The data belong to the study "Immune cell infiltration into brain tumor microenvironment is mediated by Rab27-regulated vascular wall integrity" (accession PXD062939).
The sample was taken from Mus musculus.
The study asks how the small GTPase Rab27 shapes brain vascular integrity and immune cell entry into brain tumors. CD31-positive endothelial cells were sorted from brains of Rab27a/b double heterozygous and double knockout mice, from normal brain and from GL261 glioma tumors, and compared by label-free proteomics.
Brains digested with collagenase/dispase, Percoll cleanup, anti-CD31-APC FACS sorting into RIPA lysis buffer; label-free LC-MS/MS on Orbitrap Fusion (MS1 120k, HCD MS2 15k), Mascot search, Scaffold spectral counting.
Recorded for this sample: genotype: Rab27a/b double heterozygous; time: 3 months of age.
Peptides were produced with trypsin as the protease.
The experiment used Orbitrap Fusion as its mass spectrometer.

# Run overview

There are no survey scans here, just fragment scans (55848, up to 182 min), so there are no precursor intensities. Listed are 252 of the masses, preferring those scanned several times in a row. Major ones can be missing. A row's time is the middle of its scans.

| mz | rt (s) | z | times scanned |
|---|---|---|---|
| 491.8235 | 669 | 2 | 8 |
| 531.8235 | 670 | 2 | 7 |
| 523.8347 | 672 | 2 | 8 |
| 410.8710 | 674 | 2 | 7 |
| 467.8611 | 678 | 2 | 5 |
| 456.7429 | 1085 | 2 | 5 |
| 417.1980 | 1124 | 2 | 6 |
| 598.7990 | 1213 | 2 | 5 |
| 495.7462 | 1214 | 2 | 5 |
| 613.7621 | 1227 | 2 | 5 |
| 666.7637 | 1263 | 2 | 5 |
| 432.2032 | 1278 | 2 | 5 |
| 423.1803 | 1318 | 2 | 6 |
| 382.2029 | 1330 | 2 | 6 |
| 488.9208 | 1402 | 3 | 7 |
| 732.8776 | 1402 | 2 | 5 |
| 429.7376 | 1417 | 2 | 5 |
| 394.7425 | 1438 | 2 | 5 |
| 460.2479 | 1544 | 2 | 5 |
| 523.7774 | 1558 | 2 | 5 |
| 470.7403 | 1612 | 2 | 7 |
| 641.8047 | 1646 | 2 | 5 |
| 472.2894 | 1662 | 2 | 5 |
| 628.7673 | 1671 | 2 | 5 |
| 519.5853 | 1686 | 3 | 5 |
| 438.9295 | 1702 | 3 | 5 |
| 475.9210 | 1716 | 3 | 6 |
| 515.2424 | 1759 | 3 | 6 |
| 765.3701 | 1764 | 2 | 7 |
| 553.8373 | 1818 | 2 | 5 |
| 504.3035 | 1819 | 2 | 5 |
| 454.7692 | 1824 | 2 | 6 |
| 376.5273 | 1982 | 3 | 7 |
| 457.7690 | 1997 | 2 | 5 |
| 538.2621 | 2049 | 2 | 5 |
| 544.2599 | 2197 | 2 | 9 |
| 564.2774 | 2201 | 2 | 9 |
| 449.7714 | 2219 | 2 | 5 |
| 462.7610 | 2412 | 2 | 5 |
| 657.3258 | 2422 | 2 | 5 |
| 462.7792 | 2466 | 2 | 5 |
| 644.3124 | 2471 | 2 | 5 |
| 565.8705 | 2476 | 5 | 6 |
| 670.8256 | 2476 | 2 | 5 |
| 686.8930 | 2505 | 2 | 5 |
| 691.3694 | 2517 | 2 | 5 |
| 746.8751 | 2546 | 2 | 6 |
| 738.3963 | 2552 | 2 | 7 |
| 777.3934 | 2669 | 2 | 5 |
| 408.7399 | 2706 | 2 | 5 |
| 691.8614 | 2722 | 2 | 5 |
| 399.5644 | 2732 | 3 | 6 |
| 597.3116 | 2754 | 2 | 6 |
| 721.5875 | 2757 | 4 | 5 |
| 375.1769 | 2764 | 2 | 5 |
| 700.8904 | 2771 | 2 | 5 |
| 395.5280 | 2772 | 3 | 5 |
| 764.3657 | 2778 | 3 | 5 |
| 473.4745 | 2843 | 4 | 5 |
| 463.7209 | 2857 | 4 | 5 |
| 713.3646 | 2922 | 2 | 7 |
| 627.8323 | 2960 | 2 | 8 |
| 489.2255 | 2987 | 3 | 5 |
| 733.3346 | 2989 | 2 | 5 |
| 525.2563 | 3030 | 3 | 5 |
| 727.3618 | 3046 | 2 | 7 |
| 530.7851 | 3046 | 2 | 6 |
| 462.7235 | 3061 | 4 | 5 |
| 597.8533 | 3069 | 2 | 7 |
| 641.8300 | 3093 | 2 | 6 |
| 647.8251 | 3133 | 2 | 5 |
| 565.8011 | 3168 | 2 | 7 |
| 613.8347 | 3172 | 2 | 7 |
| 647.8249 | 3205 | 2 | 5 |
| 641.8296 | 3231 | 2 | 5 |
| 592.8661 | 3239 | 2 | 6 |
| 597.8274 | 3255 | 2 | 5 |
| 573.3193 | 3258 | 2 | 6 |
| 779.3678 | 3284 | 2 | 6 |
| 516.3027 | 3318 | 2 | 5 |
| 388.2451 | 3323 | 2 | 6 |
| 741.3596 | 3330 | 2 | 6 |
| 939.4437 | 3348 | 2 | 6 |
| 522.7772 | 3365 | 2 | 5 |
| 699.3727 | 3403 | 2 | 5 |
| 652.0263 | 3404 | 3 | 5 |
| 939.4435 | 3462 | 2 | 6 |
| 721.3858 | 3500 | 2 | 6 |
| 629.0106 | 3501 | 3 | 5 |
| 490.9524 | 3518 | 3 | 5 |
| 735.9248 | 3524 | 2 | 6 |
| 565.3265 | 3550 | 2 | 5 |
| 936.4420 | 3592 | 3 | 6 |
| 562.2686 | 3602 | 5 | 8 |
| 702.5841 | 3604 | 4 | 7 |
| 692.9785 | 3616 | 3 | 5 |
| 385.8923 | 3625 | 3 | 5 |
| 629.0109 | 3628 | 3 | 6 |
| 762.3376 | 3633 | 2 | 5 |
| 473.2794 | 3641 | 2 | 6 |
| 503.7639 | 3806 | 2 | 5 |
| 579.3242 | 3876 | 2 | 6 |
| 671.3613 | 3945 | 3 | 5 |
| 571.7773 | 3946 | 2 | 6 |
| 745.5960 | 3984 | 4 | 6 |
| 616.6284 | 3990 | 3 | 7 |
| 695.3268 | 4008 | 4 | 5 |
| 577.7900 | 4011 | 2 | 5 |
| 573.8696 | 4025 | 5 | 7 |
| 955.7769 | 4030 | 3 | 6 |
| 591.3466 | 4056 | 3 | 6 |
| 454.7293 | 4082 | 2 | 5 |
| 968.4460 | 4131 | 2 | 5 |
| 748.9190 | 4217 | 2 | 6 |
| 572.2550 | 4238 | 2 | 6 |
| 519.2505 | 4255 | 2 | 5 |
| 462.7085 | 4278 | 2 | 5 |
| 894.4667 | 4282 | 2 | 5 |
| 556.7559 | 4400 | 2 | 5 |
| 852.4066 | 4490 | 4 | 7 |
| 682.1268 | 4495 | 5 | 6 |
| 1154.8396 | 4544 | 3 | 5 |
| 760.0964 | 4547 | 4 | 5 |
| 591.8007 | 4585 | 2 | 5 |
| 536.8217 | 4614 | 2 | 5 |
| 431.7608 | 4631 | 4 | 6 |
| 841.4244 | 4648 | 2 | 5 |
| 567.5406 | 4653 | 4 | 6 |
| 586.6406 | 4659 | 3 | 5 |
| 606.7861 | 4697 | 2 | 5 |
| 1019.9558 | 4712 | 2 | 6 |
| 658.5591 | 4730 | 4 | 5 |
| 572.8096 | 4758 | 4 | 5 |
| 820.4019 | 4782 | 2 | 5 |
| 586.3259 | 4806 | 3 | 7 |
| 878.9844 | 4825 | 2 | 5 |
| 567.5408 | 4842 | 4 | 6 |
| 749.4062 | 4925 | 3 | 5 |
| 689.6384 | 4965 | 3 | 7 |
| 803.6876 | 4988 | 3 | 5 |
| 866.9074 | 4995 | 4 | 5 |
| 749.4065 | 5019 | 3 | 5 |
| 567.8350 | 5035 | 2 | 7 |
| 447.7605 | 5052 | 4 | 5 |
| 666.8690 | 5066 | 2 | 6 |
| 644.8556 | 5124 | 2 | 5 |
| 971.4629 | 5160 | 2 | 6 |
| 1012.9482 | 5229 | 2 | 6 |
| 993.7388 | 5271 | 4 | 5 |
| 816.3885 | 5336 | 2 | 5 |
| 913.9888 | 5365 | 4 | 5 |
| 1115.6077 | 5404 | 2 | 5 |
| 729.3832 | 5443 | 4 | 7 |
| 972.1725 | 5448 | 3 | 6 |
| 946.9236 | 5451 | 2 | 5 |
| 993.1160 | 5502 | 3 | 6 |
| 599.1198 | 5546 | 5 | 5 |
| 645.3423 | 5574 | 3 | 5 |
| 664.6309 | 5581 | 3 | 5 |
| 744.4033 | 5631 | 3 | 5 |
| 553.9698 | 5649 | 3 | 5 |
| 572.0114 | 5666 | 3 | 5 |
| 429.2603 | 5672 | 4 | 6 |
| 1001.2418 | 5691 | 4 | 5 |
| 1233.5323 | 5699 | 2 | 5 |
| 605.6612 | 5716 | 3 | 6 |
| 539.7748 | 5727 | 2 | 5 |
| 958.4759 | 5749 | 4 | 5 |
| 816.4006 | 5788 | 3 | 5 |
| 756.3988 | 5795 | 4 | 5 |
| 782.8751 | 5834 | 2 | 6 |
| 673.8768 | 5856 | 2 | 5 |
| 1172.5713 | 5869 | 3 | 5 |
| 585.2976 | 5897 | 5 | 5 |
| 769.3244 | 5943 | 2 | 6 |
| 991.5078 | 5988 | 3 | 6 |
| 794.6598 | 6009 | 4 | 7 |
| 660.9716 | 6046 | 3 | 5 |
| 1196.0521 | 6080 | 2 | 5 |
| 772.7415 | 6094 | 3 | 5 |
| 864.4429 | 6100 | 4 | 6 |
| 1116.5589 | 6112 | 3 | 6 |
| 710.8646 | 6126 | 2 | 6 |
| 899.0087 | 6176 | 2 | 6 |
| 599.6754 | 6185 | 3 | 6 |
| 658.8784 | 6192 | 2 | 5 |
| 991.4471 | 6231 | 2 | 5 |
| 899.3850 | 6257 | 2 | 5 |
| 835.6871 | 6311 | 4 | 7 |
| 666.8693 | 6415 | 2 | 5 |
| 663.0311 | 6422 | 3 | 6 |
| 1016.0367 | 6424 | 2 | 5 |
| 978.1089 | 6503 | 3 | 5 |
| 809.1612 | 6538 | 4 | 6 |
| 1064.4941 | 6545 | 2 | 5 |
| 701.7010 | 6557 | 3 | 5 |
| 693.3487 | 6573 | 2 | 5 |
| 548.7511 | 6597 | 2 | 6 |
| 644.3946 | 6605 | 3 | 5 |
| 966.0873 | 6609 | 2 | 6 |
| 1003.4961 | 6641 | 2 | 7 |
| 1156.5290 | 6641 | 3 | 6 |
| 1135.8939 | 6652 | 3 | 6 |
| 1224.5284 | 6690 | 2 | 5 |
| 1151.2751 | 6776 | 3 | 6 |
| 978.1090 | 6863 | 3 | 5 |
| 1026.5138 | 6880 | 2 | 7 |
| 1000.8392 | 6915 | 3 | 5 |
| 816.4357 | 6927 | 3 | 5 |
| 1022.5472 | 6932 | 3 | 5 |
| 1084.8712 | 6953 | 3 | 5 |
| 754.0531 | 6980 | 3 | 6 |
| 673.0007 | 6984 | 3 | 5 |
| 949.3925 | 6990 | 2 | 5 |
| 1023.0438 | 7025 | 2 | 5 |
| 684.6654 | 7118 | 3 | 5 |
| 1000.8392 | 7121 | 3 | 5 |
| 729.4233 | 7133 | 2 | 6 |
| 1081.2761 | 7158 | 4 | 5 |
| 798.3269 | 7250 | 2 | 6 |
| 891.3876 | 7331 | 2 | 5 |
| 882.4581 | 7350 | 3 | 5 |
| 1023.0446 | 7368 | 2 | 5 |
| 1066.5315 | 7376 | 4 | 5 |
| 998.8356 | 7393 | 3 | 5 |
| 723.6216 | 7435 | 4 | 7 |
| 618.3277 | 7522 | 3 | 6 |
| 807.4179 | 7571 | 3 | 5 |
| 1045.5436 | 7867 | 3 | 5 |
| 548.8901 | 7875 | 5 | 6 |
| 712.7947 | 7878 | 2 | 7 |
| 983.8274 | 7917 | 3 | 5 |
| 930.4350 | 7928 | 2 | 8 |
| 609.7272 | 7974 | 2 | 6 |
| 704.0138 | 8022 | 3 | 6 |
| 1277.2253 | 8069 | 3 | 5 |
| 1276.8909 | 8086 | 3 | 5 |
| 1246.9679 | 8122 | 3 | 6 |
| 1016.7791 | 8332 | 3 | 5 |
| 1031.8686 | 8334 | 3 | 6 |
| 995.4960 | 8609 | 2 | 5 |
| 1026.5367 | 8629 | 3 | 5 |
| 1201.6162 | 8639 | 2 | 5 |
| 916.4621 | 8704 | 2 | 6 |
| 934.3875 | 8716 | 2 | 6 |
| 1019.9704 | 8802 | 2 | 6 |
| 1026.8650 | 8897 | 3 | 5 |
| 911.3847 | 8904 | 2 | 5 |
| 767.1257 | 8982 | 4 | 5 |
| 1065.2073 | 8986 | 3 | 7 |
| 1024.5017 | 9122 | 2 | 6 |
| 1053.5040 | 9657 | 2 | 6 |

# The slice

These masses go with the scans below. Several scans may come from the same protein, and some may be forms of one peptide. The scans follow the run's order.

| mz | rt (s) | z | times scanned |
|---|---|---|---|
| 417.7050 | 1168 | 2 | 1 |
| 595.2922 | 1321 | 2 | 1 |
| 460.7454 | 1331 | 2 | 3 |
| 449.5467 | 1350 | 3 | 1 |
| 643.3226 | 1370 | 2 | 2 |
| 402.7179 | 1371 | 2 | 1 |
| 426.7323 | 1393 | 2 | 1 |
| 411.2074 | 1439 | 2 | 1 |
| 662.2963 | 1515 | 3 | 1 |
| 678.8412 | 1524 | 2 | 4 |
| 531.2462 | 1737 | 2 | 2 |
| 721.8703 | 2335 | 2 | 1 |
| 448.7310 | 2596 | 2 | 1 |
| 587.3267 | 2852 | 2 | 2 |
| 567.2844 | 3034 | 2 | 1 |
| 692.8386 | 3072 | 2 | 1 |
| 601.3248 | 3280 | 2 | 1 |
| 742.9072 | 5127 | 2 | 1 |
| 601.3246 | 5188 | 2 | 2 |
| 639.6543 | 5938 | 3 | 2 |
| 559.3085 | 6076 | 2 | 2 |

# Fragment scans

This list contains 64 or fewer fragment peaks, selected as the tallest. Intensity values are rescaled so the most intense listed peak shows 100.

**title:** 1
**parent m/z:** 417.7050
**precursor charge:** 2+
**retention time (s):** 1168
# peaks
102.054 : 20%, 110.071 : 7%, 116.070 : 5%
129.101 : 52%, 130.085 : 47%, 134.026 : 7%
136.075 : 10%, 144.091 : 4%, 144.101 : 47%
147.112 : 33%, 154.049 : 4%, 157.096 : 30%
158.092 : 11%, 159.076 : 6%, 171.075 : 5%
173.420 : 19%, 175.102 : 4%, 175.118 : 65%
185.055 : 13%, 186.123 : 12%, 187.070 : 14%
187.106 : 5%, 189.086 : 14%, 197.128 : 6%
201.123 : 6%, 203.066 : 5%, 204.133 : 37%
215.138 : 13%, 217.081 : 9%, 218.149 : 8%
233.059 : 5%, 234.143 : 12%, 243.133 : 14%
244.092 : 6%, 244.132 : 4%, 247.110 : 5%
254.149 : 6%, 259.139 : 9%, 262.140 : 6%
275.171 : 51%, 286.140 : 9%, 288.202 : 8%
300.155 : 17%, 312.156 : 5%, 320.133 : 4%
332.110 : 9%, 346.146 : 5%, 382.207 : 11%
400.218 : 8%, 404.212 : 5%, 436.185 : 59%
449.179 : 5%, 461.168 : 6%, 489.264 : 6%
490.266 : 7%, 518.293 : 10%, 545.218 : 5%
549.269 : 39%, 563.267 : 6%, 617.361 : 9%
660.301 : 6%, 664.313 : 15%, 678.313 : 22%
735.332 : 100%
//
Candidate: VGELC[+58.0055]AGK (0.90)
Protein: Vinculin (Vcl, Q64727)
Ions assigned: y7 735.332; y4 436.185; a2 129.101; y3 275.171; y1-NH3 130.085; y5 549.269; y2 204.133; y1 147.112; b2 157.096; y6 678.313; immonium E 102.054; int GEL 300.155; int EL 243.133; int GE 187.070; int EL-CO 215.138; y2-H2O 186.123; b3 286.140; y6-H2O 660.301; int GE-CO 159.076; int GELC[+58.0055] 461.168; int C[+58.0055]A 233.059; y2-NH3 187.106

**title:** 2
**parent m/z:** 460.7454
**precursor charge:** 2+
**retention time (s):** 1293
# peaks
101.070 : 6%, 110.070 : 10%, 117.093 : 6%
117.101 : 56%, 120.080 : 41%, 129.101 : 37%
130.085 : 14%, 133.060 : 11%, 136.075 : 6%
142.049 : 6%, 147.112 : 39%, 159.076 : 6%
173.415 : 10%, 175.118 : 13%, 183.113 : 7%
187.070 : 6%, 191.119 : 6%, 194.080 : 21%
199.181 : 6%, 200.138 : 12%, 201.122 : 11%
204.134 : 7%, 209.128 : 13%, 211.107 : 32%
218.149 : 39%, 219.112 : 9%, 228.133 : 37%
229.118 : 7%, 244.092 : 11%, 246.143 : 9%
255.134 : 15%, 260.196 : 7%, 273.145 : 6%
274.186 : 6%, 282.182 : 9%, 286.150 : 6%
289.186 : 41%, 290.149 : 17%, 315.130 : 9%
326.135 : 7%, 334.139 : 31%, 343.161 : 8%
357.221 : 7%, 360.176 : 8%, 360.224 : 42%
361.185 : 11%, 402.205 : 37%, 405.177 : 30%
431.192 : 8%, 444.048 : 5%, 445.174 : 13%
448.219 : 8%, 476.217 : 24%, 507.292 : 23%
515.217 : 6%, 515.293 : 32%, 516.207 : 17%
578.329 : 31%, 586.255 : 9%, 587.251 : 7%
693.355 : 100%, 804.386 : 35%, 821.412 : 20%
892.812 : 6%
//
Candidate: VQDAFAAAK (0.99)
Protein: Large neutral amino acids transporter small subunit 1 (Slc7a5, Q9Z127)
Ions assigned: y7 693.355; y4 360.224; immonium F 120.080; y3 289.186; y1 147.112; y2 218.149; b2 228.133; y8-H2O^2 402.205; y1-H2O 129.101; y8-NH3 804.386; b2-NH3 211.107; y6 578.329; int DAF 334.139; int DAFA 405.177; y5 507.292; y8 821.412; int AFA 290.149; y1-NH3 130.085; a2 200.138; int AFAA 361.185; int QD 244.092; y2-NH3 201.122; int AF 219.112; int QDA 315.130; b3 343.161; b3-NH3 326.135; int DA 187.070; int DA-CO 159.076; int AF-CO 191.119; immonium Q 101.070

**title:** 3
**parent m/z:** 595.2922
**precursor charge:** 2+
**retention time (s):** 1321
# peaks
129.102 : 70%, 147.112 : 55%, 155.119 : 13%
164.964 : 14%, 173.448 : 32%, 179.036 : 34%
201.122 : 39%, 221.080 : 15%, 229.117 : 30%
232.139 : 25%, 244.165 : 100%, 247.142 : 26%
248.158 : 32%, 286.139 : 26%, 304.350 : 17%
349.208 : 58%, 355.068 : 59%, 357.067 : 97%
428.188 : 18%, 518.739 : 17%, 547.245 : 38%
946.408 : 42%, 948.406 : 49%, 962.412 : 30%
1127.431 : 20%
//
Candidate: KIAELC[+58.0055]DDPK (0.90)
Protein: Vinculin (Vcl, Q64727)
Ions assigned: y2 244.165; y1-H2O 129.102; y1 147.112; y8 948.406; b8 946.408

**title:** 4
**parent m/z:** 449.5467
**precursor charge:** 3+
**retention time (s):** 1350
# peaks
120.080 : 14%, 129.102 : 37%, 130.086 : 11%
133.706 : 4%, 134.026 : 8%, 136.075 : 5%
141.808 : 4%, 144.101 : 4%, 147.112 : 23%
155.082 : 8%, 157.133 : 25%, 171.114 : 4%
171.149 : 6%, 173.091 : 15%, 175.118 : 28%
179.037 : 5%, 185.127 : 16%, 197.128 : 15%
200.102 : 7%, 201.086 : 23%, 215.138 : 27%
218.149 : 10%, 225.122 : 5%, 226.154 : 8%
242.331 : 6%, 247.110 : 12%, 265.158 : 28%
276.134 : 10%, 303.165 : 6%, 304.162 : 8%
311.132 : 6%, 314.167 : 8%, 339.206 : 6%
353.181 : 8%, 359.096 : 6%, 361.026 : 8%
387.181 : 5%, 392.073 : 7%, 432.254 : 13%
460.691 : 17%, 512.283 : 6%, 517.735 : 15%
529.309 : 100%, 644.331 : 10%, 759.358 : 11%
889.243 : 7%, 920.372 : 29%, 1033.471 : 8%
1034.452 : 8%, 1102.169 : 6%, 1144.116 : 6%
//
Candidate: IAELC[+58.0055]DDPKER (0.90)
Protein: Vinculin (Vcl, Q64727)
Ions assigned: y4 529.309; y7 920.372; y1 175.118; y4^2 265.158; a2 157.133; int AE 201.086; y7^2 460.691; b2 185.127; int AE-CO 173.091; y3 432.254; y6 759.358; y5 644.331; y2 304.162; b3 314.167; int PK 226.154; int C[+58.0055]DD 392.073; y4-NH3 512.283

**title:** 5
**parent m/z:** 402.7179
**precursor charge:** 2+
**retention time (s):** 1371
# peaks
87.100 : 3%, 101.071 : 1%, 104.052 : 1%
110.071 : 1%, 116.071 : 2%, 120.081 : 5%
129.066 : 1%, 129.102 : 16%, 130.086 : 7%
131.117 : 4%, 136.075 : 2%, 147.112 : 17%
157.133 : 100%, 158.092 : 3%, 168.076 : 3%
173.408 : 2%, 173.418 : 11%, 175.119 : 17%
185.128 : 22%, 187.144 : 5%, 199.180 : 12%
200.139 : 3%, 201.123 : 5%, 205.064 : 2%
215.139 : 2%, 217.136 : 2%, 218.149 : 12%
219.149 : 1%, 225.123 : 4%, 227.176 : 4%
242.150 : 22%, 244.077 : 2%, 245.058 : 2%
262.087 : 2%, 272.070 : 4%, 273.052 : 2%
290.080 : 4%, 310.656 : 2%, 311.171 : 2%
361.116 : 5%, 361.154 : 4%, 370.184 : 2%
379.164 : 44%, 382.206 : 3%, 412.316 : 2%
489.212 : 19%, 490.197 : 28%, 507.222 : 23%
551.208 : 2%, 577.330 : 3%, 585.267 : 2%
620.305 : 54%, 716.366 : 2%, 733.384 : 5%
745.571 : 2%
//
Candidate: ALIQC[+58.0055]AK (0.90)
Protein: Vinculin (Vcl, Q64727)
Ions assigned: a2 157.133; y5 620.305; y3 379.164; y4-NH3 490.197; y4 507.222; int IQ 242.150; b2 185.128; y4-H2O 489.212; y1 147.112; y1-H2O 129.102; y2 218.149; int LI-CO 199.180; y1-NH3 130.086; int QC[+58.0055]A 361.116; y2-NH3 201.123; y6 733.384; y3-H2O 361.154; int LI 227.176; int QC[+58.0055] 290.080; y2-H2O 200.139; y5^2 310.656; int QC[+58.0055]-CO 262.087; y6-NH3 716.366; immonium Q 101.071

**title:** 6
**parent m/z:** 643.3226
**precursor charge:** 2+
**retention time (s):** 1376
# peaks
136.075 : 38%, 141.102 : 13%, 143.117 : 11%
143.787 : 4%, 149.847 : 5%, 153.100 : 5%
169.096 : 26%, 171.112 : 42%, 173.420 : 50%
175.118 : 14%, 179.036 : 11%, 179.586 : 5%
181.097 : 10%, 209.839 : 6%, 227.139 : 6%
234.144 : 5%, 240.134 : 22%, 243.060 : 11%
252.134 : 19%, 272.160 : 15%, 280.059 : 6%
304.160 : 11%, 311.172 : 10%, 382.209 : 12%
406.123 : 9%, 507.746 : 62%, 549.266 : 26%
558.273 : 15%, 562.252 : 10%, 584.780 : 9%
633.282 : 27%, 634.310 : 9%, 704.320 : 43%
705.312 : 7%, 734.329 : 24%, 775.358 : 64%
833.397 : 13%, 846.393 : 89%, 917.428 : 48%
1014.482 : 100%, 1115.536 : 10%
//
Candidate: VATPAAAAAEEER (0.99)
Protein: Large neutral amino acids transporter small subunit 1 (Slc7a5, Q9Z127)
Ions assigned: y10 1014.482; y8 846.393; y7 775.358; y10^2 507.746; y9 917.428; y6 704.320; b2 171.112; y5 633.282; int PA 169.096; y11-H2O^2 549.266; int PAA 240.134; y11^2 558.273; b3 272.160; y1 175.118; int PA-CO 141.102; int PAAAA 382.209; y2 304.160; a2 143.117; y11 1115.536; y4 562.252; int PAAA 311.172; y12-H2O^2 584.780; precursor-H2O^2 634.310; b2-H2O 153.100

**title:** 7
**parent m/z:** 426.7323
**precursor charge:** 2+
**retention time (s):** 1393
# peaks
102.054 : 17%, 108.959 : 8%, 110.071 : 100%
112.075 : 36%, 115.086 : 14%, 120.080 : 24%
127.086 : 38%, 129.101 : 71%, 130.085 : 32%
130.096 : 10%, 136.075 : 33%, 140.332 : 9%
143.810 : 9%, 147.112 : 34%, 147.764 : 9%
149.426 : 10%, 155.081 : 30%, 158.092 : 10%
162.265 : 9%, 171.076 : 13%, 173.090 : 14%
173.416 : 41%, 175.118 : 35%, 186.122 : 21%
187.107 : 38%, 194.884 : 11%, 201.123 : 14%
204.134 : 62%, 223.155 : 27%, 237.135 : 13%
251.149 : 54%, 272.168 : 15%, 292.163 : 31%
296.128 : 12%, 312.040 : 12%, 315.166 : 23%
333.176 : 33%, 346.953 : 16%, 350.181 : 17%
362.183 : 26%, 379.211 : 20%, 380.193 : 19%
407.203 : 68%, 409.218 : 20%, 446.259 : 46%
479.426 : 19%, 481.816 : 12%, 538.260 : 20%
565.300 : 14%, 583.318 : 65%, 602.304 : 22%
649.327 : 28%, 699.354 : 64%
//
Candidate: [+27.9949]-AAVHLEGK (0.85)
Protein: Vinculin (Vcl, Q64727)
Ions assigned: immonium H 110.071; y1-H2O 129.101; b4 407.203; y5 583.318; y2 204.134; int HL 251.149; y4 446.259; y2-NH3 187.107; y1 147.112; y3 333.176; y1-NH3 130.085; y5^2 292.163; b6 649.327; int HL-CO 223.155; int HLE-H2O 362.183; y3-H2O 315.166; y2-H2O 186.122; int HLE 380.193; immonium E 102.054; int VH 237.135; b2 171.076

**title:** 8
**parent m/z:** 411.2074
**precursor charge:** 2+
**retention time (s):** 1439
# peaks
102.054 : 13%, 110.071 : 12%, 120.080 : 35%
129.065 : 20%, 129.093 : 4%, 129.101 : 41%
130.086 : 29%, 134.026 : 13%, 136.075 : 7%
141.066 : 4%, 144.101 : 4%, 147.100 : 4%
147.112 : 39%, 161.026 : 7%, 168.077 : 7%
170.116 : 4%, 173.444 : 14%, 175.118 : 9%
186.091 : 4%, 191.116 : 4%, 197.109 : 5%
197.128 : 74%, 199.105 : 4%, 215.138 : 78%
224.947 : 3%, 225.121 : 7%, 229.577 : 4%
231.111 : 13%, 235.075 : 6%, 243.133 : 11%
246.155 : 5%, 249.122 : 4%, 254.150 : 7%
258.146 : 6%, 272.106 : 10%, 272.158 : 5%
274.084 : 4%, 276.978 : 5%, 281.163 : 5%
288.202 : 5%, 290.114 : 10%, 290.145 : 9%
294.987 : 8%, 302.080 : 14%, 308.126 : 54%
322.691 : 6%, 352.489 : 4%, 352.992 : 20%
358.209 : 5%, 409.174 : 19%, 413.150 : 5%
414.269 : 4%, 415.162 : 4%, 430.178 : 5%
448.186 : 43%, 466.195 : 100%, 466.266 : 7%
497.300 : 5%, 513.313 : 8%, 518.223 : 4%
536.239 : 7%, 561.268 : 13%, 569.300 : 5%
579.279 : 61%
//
Candidate: EILGTC[+58.0055]K (0.90)
Protein: Vinculin (Vcl, Q64727)
Ions assigned: y4 466.195; a2 215.138; y5 579.279; y2 308.126; y4-H2O 448.186; y1-H2O 129.101; y1 147.112; y1-NH3 130.086; y3 409.174; y5-H2O 561.268; a1 102.054; b2 243.133; y2-H2O 290.114; y5^2 290.145; b2-H2O 225.121; int LGT-H2O 254.150; int LGT 272.158

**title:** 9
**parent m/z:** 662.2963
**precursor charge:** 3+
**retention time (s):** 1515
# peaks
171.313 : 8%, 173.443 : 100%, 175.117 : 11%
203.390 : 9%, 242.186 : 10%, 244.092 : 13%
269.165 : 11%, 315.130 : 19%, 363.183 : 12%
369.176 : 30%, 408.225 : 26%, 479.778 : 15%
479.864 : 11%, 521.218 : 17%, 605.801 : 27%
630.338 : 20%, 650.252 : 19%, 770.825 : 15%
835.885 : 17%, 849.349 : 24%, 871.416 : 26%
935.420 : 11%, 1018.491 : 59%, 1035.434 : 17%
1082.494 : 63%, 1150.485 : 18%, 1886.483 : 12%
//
Candidate: NEAIQAAHDSVAQEGQC[+58.0055]R (0.90)
Protein: Ubiquitin carboxyl-terminal hydrolase isozyme L1 (Uchl1, Q9R0P9)
Ions assigned: y16^2 871.416; y7 849.349; b3 315.130; y5 650.252; y10 1150.485; y9 1035.434; y15^2 835.885; y4 521.218; y14-NH3^2 770.825; b2 244.092; y1 175.117

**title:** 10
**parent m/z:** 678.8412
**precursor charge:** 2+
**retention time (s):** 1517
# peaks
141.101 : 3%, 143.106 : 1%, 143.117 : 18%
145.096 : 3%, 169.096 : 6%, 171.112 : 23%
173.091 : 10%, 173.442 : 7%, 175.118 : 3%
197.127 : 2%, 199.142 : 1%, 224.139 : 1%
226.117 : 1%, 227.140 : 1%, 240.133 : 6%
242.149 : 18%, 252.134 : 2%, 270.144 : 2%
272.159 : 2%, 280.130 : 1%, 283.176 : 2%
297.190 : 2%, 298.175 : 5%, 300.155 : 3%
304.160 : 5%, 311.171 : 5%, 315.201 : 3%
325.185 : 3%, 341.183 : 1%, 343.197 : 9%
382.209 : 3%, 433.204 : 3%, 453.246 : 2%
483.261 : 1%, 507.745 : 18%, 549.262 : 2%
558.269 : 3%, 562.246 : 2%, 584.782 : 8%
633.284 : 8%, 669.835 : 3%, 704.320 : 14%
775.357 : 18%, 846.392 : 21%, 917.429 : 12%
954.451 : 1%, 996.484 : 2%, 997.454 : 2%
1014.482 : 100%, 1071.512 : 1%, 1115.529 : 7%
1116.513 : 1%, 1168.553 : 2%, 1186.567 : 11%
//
Against scan 6, this peptide measures about 71.04 Da heavier. Recurring here: scan 6's y6, y7, y8, y9, y10, y10^2, y11 and y11^2. Moved by the same mass: scan 6's b2 to 242.149 (b3 here), b3 to 343.197 (b4 here).
Candidate: AVATPAAAAAEEER (0.99)
Protein: Large neutral amino acids transporter small subunit 1 (Slc7a5, Q9Z127)
Ions assigned: y10 1014.482; b2 171.112; y8 846.392; y10^2 507.745; a2 143.117; b3 242.149; y7 775.357; y6 704.320; y9 917.429; y12 1186.567; int AT 173.091; b4 343.197; y12-H2O^2 584.782; y5 633.284; y11 1115.529; int PAA 240.133; int PA 169.096; y2 304.160; int PAAA 311.171; y11^2 558.269; int PAAAA 382.209; int PA-CO 141.101; y3 433.204; int AT-CO 145.096; b4-H2O 325.185; precursor-H2O^2 669.835; y1 175.118; a4 315.201; y10-NH3 997.454; int PAAAAA 453.246; int VAT 272.159; y4 562.246; y12-H2O 1168.553; y11-H2O^2 549.262; int ATP 270.144; int ATP-H2O 252.134; int ATPA 341.183; b3-H2O 224.139

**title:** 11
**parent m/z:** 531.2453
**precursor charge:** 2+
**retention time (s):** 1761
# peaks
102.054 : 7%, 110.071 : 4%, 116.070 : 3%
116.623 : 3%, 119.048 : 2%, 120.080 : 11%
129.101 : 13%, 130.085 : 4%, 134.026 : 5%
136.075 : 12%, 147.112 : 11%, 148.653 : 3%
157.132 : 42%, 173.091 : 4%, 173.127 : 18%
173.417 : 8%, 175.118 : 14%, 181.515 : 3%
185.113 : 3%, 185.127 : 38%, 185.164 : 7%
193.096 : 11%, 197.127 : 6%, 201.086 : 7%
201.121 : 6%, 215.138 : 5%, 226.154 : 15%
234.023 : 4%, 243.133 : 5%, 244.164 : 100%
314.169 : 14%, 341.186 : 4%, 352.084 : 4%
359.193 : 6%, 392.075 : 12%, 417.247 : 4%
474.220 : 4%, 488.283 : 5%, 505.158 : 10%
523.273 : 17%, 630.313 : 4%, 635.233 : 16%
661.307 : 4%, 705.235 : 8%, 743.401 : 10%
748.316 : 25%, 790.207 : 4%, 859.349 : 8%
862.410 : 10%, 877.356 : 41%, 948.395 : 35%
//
Relative to scan 3, this peptide measures about 128.09 Da lighter. The peaks in common include scan 3's y1, y2 and y8.
Candidate: IAELC[+58.0055]DDPK (0.90)
Protein: Vinculin (Vcl, Q64727)
Ions assigned: y2 244.164; a2 157.132; y7 877.356; b2 185.127; y8 948.395; y6 748.316; y5 635.233; y2-H2O 226.154; b3 314.169; y1-H2O 129.101; int C[+58.0055]DD 392.075; y1 147.112; int LC[+58.0055]DD 505.158; y7-H2O 859.349; int AE 201.086; immonium E 102.054; y3 359.193; int EL 243.133; int EL-CO 215.138; y1-NH3 130.085; int AE-CO 173.091; y4 474.220

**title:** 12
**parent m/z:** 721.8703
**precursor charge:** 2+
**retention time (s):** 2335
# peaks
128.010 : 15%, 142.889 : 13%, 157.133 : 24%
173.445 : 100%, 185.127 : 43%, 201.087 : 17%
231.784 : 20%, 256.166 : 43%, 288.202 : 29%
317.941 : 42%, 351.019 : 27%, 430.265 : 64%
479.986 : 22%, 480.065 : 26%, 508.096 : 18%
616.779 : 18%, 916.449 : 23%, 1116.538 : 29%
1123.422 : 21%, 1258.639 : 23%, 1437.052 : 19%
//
Candidate: none found

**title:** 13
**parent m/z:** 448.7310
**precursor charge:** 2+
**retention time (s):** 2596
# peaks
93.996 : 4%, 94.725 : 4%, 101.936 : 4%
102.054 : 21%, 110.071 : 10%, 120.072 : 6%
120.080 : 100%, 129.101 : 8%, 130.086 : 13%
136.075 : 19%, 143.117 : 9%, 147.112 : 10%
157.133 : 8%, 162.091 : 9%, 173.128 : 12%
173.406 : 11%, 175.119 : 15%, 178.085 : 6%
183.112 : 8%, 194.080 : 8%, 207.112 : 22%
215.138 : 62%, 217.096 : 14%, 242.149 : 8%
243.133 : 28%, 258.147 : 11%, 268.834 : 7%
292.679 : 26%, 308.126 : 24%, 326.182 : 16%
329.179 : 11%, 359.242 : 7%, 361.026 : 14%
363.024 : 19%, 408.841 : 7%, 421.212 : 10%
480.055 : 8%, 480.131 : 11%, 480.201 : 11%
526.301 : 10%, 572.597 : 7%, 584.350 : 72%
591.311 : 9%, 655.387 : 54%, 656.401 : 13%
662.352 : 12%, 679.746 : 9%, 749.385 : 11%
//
Candidate: FSAVALC[+58.0055]K (0.90)
Protein: Ubiquitin carboxyl-terminal hydrolase isozyme L1 (Uchl1, Q9R0P9)
Ions assigned: immonium F 120.080; y2 308.126; a2 207.112; b2-H2O 217.096; y1-NH3 130.086; y6 662.352; y7 749.385; int SAVA 329.179; y1 147.112; y3 421.212; y5 591.311; y1-H2O 129.101; int AVA 242.149

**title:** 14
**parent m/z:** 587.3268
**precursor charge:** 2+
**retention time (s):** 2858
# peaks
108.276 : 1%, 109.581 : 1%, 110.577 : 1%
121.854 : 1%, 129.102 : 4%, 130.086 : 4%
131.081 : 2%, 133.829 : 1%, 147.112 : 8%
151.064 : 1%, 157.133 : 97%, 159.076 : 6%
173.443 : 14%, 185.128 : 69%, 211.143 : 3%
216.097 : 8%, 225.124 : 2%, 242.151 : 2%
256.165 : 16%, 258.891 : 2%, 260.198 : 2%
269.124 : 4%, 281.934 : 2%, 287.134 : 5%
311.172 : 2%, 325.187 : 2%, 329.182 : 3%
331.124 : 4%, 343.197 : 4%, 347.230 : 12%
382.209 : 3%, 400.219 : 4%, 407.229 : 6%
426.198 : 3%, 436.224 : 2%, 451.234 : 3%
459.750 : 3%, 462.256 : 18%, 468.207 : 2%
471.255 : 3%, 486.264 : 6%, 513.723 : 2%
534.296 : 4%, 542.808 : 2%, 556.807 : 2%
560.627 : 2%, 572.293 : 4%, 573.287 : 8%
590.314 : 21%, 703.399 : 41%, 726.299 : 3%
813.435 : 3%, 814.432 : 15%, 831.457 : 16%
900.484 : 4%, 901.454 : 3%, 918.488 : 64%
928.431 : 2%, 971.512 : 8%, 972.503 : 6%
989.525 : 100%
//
Candidate: ALASQLQDSLK (0.99)
Protein: Vinculin (Vcl, Q64727)
Ions assigned: y9 989.525; a2 157.133; b2 185.128; y8 918.488; y6 703.399; y5 590.314; y4 462.256; y7 831.457; b3 256.165; y7-NH3 814.432; y3 347.230; int SQ 216.097; y5-NH3 573.287; y1 147.112; y9-H2O 971.512; int AS 159.076; y9-H2O^2 486.264; y9-NH3 972.503; y7-H2O^2 407.229; int ASQ 287.134; y1-NH3 130.086; y1-H2O 129.102; int ASQ-H2O 269.124; y8-H2O 900.484; int QDS 331.124; b4 343.197; int LASQ 400.219; y8^2 459.750; y8-NH3^2 451.234; int SQL 329.182; y8-NH3 901.454; b5 471.255; int AS-CO 131.081; int QL 242.151; b4-H2O 325.187; y2 260.198; y10-H2O^2 542.808; int SQL-H2O 311.172

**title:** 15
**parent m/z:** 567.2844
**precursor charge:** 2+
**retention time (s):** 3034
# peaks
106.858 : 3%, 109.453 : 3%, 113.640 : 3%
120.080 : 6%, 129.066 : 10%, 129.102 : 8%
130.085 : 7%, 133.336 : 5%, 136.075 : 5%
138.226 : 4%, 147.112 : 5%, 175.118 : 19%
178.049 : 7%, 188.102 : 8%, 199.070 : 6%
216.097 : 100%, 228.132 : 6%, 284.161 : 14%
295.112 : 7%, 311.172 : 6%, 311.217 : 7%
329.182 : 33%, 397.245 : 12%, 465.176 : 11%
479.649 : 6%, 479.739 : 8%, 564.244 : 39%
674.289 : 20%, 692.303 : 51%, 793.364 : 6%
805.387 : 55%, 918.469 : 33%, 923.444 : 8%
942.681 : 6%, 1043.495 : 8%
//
Candidate: TNLLQVC[+58.0055]ER (0.90)
Protein: Vinculin (Vcl, Q64727)
Ions assigned: b2 216.097; y6 805.387; y5 692.303; y4 564.244; y7 918.469; b3 329.182; y5-H2O 674.289; y1 175.118; y3 465.176; a2 188.102; int NL 228.132; b3-H2O 311.172; b2-NH3 199.070

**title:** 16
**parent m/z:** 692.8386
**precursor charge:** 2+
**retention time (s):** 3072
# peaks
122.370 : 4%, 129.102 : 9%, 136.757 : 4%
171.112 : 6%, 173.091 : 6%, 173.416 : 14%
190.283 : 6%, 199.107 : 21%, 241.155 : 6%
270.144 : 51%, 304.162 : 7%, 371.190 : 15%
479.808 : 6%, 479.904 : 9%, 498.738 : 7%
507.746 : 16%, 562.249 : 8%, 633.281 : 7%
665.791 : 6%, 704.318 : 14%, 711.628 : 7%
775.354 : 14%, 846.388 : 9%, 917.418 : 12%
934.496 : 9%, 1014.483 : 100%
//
Compared with scan 10, this peptide measures about 27.99 Da heavier. The peaks in common include that scan's y4, y5, y6, y7, y8, y9, y10 and y10^2. Shifted by that mass: that scan's b2 to 199.107, b3 to 270.144, b4 to 371.190.
Candidate: [+27.9949]-AVATPAAAAAEEER (0.90)
Protein: Large neutral amino acids transporter small subunit 1 (Slc7a5, Q9Z127)
Ions assigned: y10 1014.483; b3 270.144; b2 199.107; y10^2 507.746; b4 371.190; y7 775.354; y6 704.318; y9 917.418; y8 846.388; y4 562.249; y5 633.281; y2 304.162; y10-H2O^2 498.738; int AT 173.091; a2 171.112

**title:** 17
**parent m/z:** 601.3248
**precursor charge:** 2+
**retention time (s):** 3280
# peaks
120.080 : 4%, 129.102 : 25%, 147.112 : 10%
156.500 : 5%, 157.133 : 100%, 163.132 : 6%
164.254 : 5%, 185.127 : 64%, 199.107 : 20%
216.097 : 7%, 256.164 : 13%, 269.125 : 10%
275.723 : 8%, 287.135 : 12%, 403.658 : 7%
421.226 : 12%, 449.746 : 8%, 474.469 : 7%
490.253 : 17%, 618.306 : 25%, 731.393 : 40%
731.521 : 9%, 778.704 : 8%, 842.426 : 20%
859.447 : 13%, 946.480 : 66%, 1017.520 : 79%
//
Against scan 14, the neutral mass is about 28.00 Da heavier. Shared peaks include that scan's b2, b3 and y1. Shifted by that mass: scan 14's y4 to 490.253, y5 to 618.306, y6 to 731.393, y7 to 859.447, y8 to 946.480.
Candidate: ALASQLQDS[+27.9949]LK (0.85)
Protein: Vinculin (Vcl, Q64727)
Ions assigned: a2 157.133; y9 1017.520; y8 946.480; b2 185.127; y6 731.393; y5 618.306; y1-H2O 129.102; y7-NH3 842.426; y4 490.253; b3 256.164; y7 859.447; y7-H2O^2 421.226; int ASQ 287.135; int ASQ-H2O 269.125; y1 147.112; int SQ 216.097

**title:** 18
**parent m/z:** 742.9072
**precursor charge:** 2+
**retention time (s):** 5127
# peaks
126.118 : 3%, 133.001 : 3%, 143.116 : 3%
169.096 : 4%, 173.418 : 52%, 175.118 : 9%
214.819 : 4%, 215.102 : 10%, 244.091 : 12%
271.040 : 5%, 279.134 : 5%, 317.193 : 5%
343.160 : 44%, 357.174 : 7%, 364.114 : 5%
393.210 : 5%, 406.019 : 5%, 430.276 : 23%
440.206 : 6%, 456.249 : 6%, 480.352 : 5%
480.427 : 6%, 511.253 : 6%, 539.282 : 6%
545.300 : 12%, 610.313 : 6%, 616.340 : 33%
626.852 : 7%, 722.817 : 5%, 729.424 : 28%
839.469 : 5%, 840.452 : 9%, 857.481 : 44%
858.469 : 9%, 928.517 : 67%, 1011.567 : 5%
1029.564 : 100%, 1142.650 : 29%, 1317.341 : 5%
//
Candidate: VDQLTAQLADLAAR (0.99)
Protein: Vinculin (Vcl, Q64727)
Ions assigned: y10 1029.564; y9 928.517; y8 857.481; b3 343.160; y6 616.340; y11 1142.650; y7 729.424; y4 430.276; int DQ 244.091; y5 545.300; b2 215.102; y1 175.118; y8-NH3 840.452; y12-H2O^2 626.852; int DQL 357.174; b4 456.249; b5-H2O 539.282; b6-H2O 610.313; y3 317.193; y8-H2O 839.469

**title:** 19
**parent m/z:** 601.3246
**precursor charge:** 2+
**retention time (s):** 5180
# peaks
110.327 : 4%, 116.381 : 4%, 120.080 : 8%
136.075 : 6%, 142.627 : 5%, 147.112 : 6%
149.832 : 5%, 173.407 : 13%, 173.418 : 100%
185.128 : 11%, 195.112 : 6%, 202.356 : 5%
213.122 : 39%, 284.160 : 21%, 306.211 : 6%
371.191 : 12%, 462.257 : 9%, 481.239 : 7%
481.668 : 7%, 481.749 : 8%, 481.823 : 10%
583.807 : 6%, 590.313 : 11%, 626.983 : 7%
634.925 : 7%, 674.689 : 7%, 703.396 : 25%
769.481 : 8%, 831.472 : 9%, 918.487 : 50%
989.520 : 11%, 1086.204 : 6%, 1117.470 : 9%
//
Relative to scan 14, this peptide measures about 28.00 Da heavier. Recurring here: scan 14's y1, y4, y5, y6, y8 and y9. Shifted by that mass: scan 14's b2 to 213.122, b3 to 284.160, b4 to 371.191.
Candidate: [+27.9949]-ALASQLQDSLK (0.90)
Protein: Vinculin (Vcl, Q64727)
Ions assigned: y8 918.487; b2 213.122; y6 703.396; b3 284.160; b4 371.191; a2 185.128; y5 590.313; y9 989.520; y4 462.257; b5-H2O 481.239; b2-H2O 195.112; y1 147.112

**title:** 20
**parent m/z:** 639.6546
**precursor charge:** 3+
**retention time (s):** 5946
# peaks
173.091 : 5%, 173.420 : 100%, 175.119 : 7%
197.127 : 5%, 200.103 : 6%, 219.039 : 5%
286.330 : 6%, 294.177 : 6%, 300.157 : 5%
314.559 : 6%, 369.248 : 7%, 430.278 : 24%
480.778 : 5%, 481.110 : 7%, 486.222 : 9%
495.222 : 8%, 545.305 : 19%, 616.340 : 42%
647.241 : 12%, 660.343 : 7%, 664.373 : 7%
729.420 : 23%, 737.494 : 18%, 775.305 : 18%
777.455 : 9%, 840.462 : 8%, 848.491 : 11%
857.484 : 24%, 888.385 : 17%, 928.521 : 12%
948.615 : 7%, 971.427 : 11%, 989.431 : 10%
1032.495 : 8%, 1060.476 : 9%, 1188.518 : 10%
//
Against scan 18, this peptide measures about 432.14 Da heavier. Recurring here: scan 18's y1, y4, y5, y6, y7, y8 and y9. Moved by the same mass: scan 18's b2 to 647.241 (b5 here), b3 to 775.305 (b6 here), b4 to 888.385 (b7 here).
Candidate: C[+58.0055]DRVDQLTAQLADLAAR (0.90)
Protein: Vinculin (Vcl, Q64727)
Ions assigned: y6 616.340; y8 857.484; y4 430.278; y7 729.420; y5 545.305; b6 775.305; b7 888.385; b5 647.241; y9 928.521; b8-H2O 971.427; b10 1188.518; b8 989.431; b9 1060.476; b8-H2O^2 486.222; y8-NH3 840.462; b8^2 495.222; y1 175.119; int AQ 200.103; y6-NH3^2 300.157; int TA 173.091

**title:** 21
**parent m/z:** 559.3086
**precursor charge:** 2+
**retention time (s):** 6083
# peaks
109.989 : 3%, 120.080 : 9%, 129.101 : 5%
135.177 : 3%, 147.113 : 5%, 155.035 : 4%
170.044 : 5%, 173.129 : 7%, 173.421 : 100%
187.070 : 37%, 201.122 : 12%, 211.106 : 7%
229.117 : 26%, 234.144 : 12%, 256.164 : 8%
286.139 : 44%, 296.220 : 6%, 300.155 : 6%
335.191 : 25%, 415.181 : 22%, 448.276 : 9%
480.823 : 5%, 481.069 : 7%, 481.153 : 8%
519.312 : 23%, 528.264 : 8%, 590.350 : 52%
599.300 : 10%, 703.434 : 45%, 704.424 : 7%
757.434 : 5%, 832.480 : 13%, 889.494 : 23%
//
Candidate: [+27.9949]-SLGEIAALTSK (0.85)
Protein: Vinculin (Vcl, Q64727)
Ions assigned: y6 590.350; y7 703.434; b3 286.139; int GE 187.070; b2 229.117; y3 335.191; y9 889.494; y5 519.312; b4 415.181; y8 832.480; a2 201.122; y2 234.144; b6 599.300; y4 448.276; b5 528.264; int IAA 256.164; b2-H2O 211.106; int LGE 300.155; y1 147.113; y1-H2O 129.101

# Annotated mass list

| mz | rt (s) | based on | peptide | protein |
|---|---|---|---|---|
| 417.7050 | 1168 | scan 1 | VGELC[+58.0055]AGK | Vcl |
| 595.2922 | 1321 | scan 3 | KIAELC[+58.0055]DDPK | Vcl |
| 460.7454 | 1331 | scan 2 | VQDAFAAAK | Slc7a5 |
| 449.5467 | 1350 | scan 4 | IAELC[+58.0055]DDPKER | Vcl |
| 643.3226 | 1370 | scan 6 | VATPAAAAAEEER | Slc7a5 |
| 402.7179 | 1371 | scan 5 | ALIQC[+58.0055]AK | Vcl |
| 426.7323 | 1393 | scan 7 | [+27.9949]-AAVHLEGK | Vcl |
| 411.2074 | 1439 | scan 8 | EILGTC[+58.0055]K | Vcl |
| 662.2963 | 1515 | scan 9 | NEAIQAAHDSVAQEGQC[+58.0055]R | Uchl1 |
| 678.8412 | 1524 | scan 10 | AVATPAAAAAEEER | Slc7a5 |
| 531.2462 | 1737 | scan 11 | IAELC[+58.0055]DDPK | Vcl |
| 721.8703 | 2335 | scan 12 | unknown | - |
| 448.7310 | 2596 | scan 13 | FSAVALC[+58.0055]K | Uchl1 |
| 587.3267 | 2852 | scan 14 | ALASQLQDSLK | Vcl |
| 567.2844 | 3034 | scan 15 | TNLLQVC[+58.0055]ER | Vcl |
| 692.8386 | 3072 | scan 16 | [+27.9949]-AVATPAAAAAEEER | Slc7a5 |
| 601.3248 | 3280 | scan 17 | ALASQLQDS[+27.9949]LK | Vcl |
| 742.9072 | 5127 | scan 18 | VDQLTAQLADLAAR | Vcl |
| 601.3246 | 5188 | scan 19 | [+27.9949]-ALASQLQDSLK | Vcl |
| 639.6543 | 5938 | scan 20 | C[+58.0055]DRVDQLTAQLADLAAR | Vcl |
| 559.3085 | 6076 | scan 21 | [+27.9949]-SLGEIAALTSK | Vcl |

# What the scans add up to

- Scans 1, 3, 4, 5, 7, 8, 11, 14, 15, 17, 18, 19, 20 and 21: 12 peptides of Vinculin (Vcl, Q64727). These scans cover residues 309-316, 320-326, 417-428, 434-444, 489-496, 545-561, 571-581, 946-952 and 979-987 of its 1066 residues.
- Scans 2, 6, 10 and 16: 3 peptides of Large neutral amino acids transporter small subunit 1 (Slc7a5, Q9Z127). These scans cover residues 10-23 and 197-205 of its 512 residues.
- Scans 9 and 13: 2 peptides of Ubiquitin carboxyl-terminal hydrolase isozyme L1 (Uchl1, Q9R0P9). These scans cover residues 136-153 and 214-221 of its 223 residues.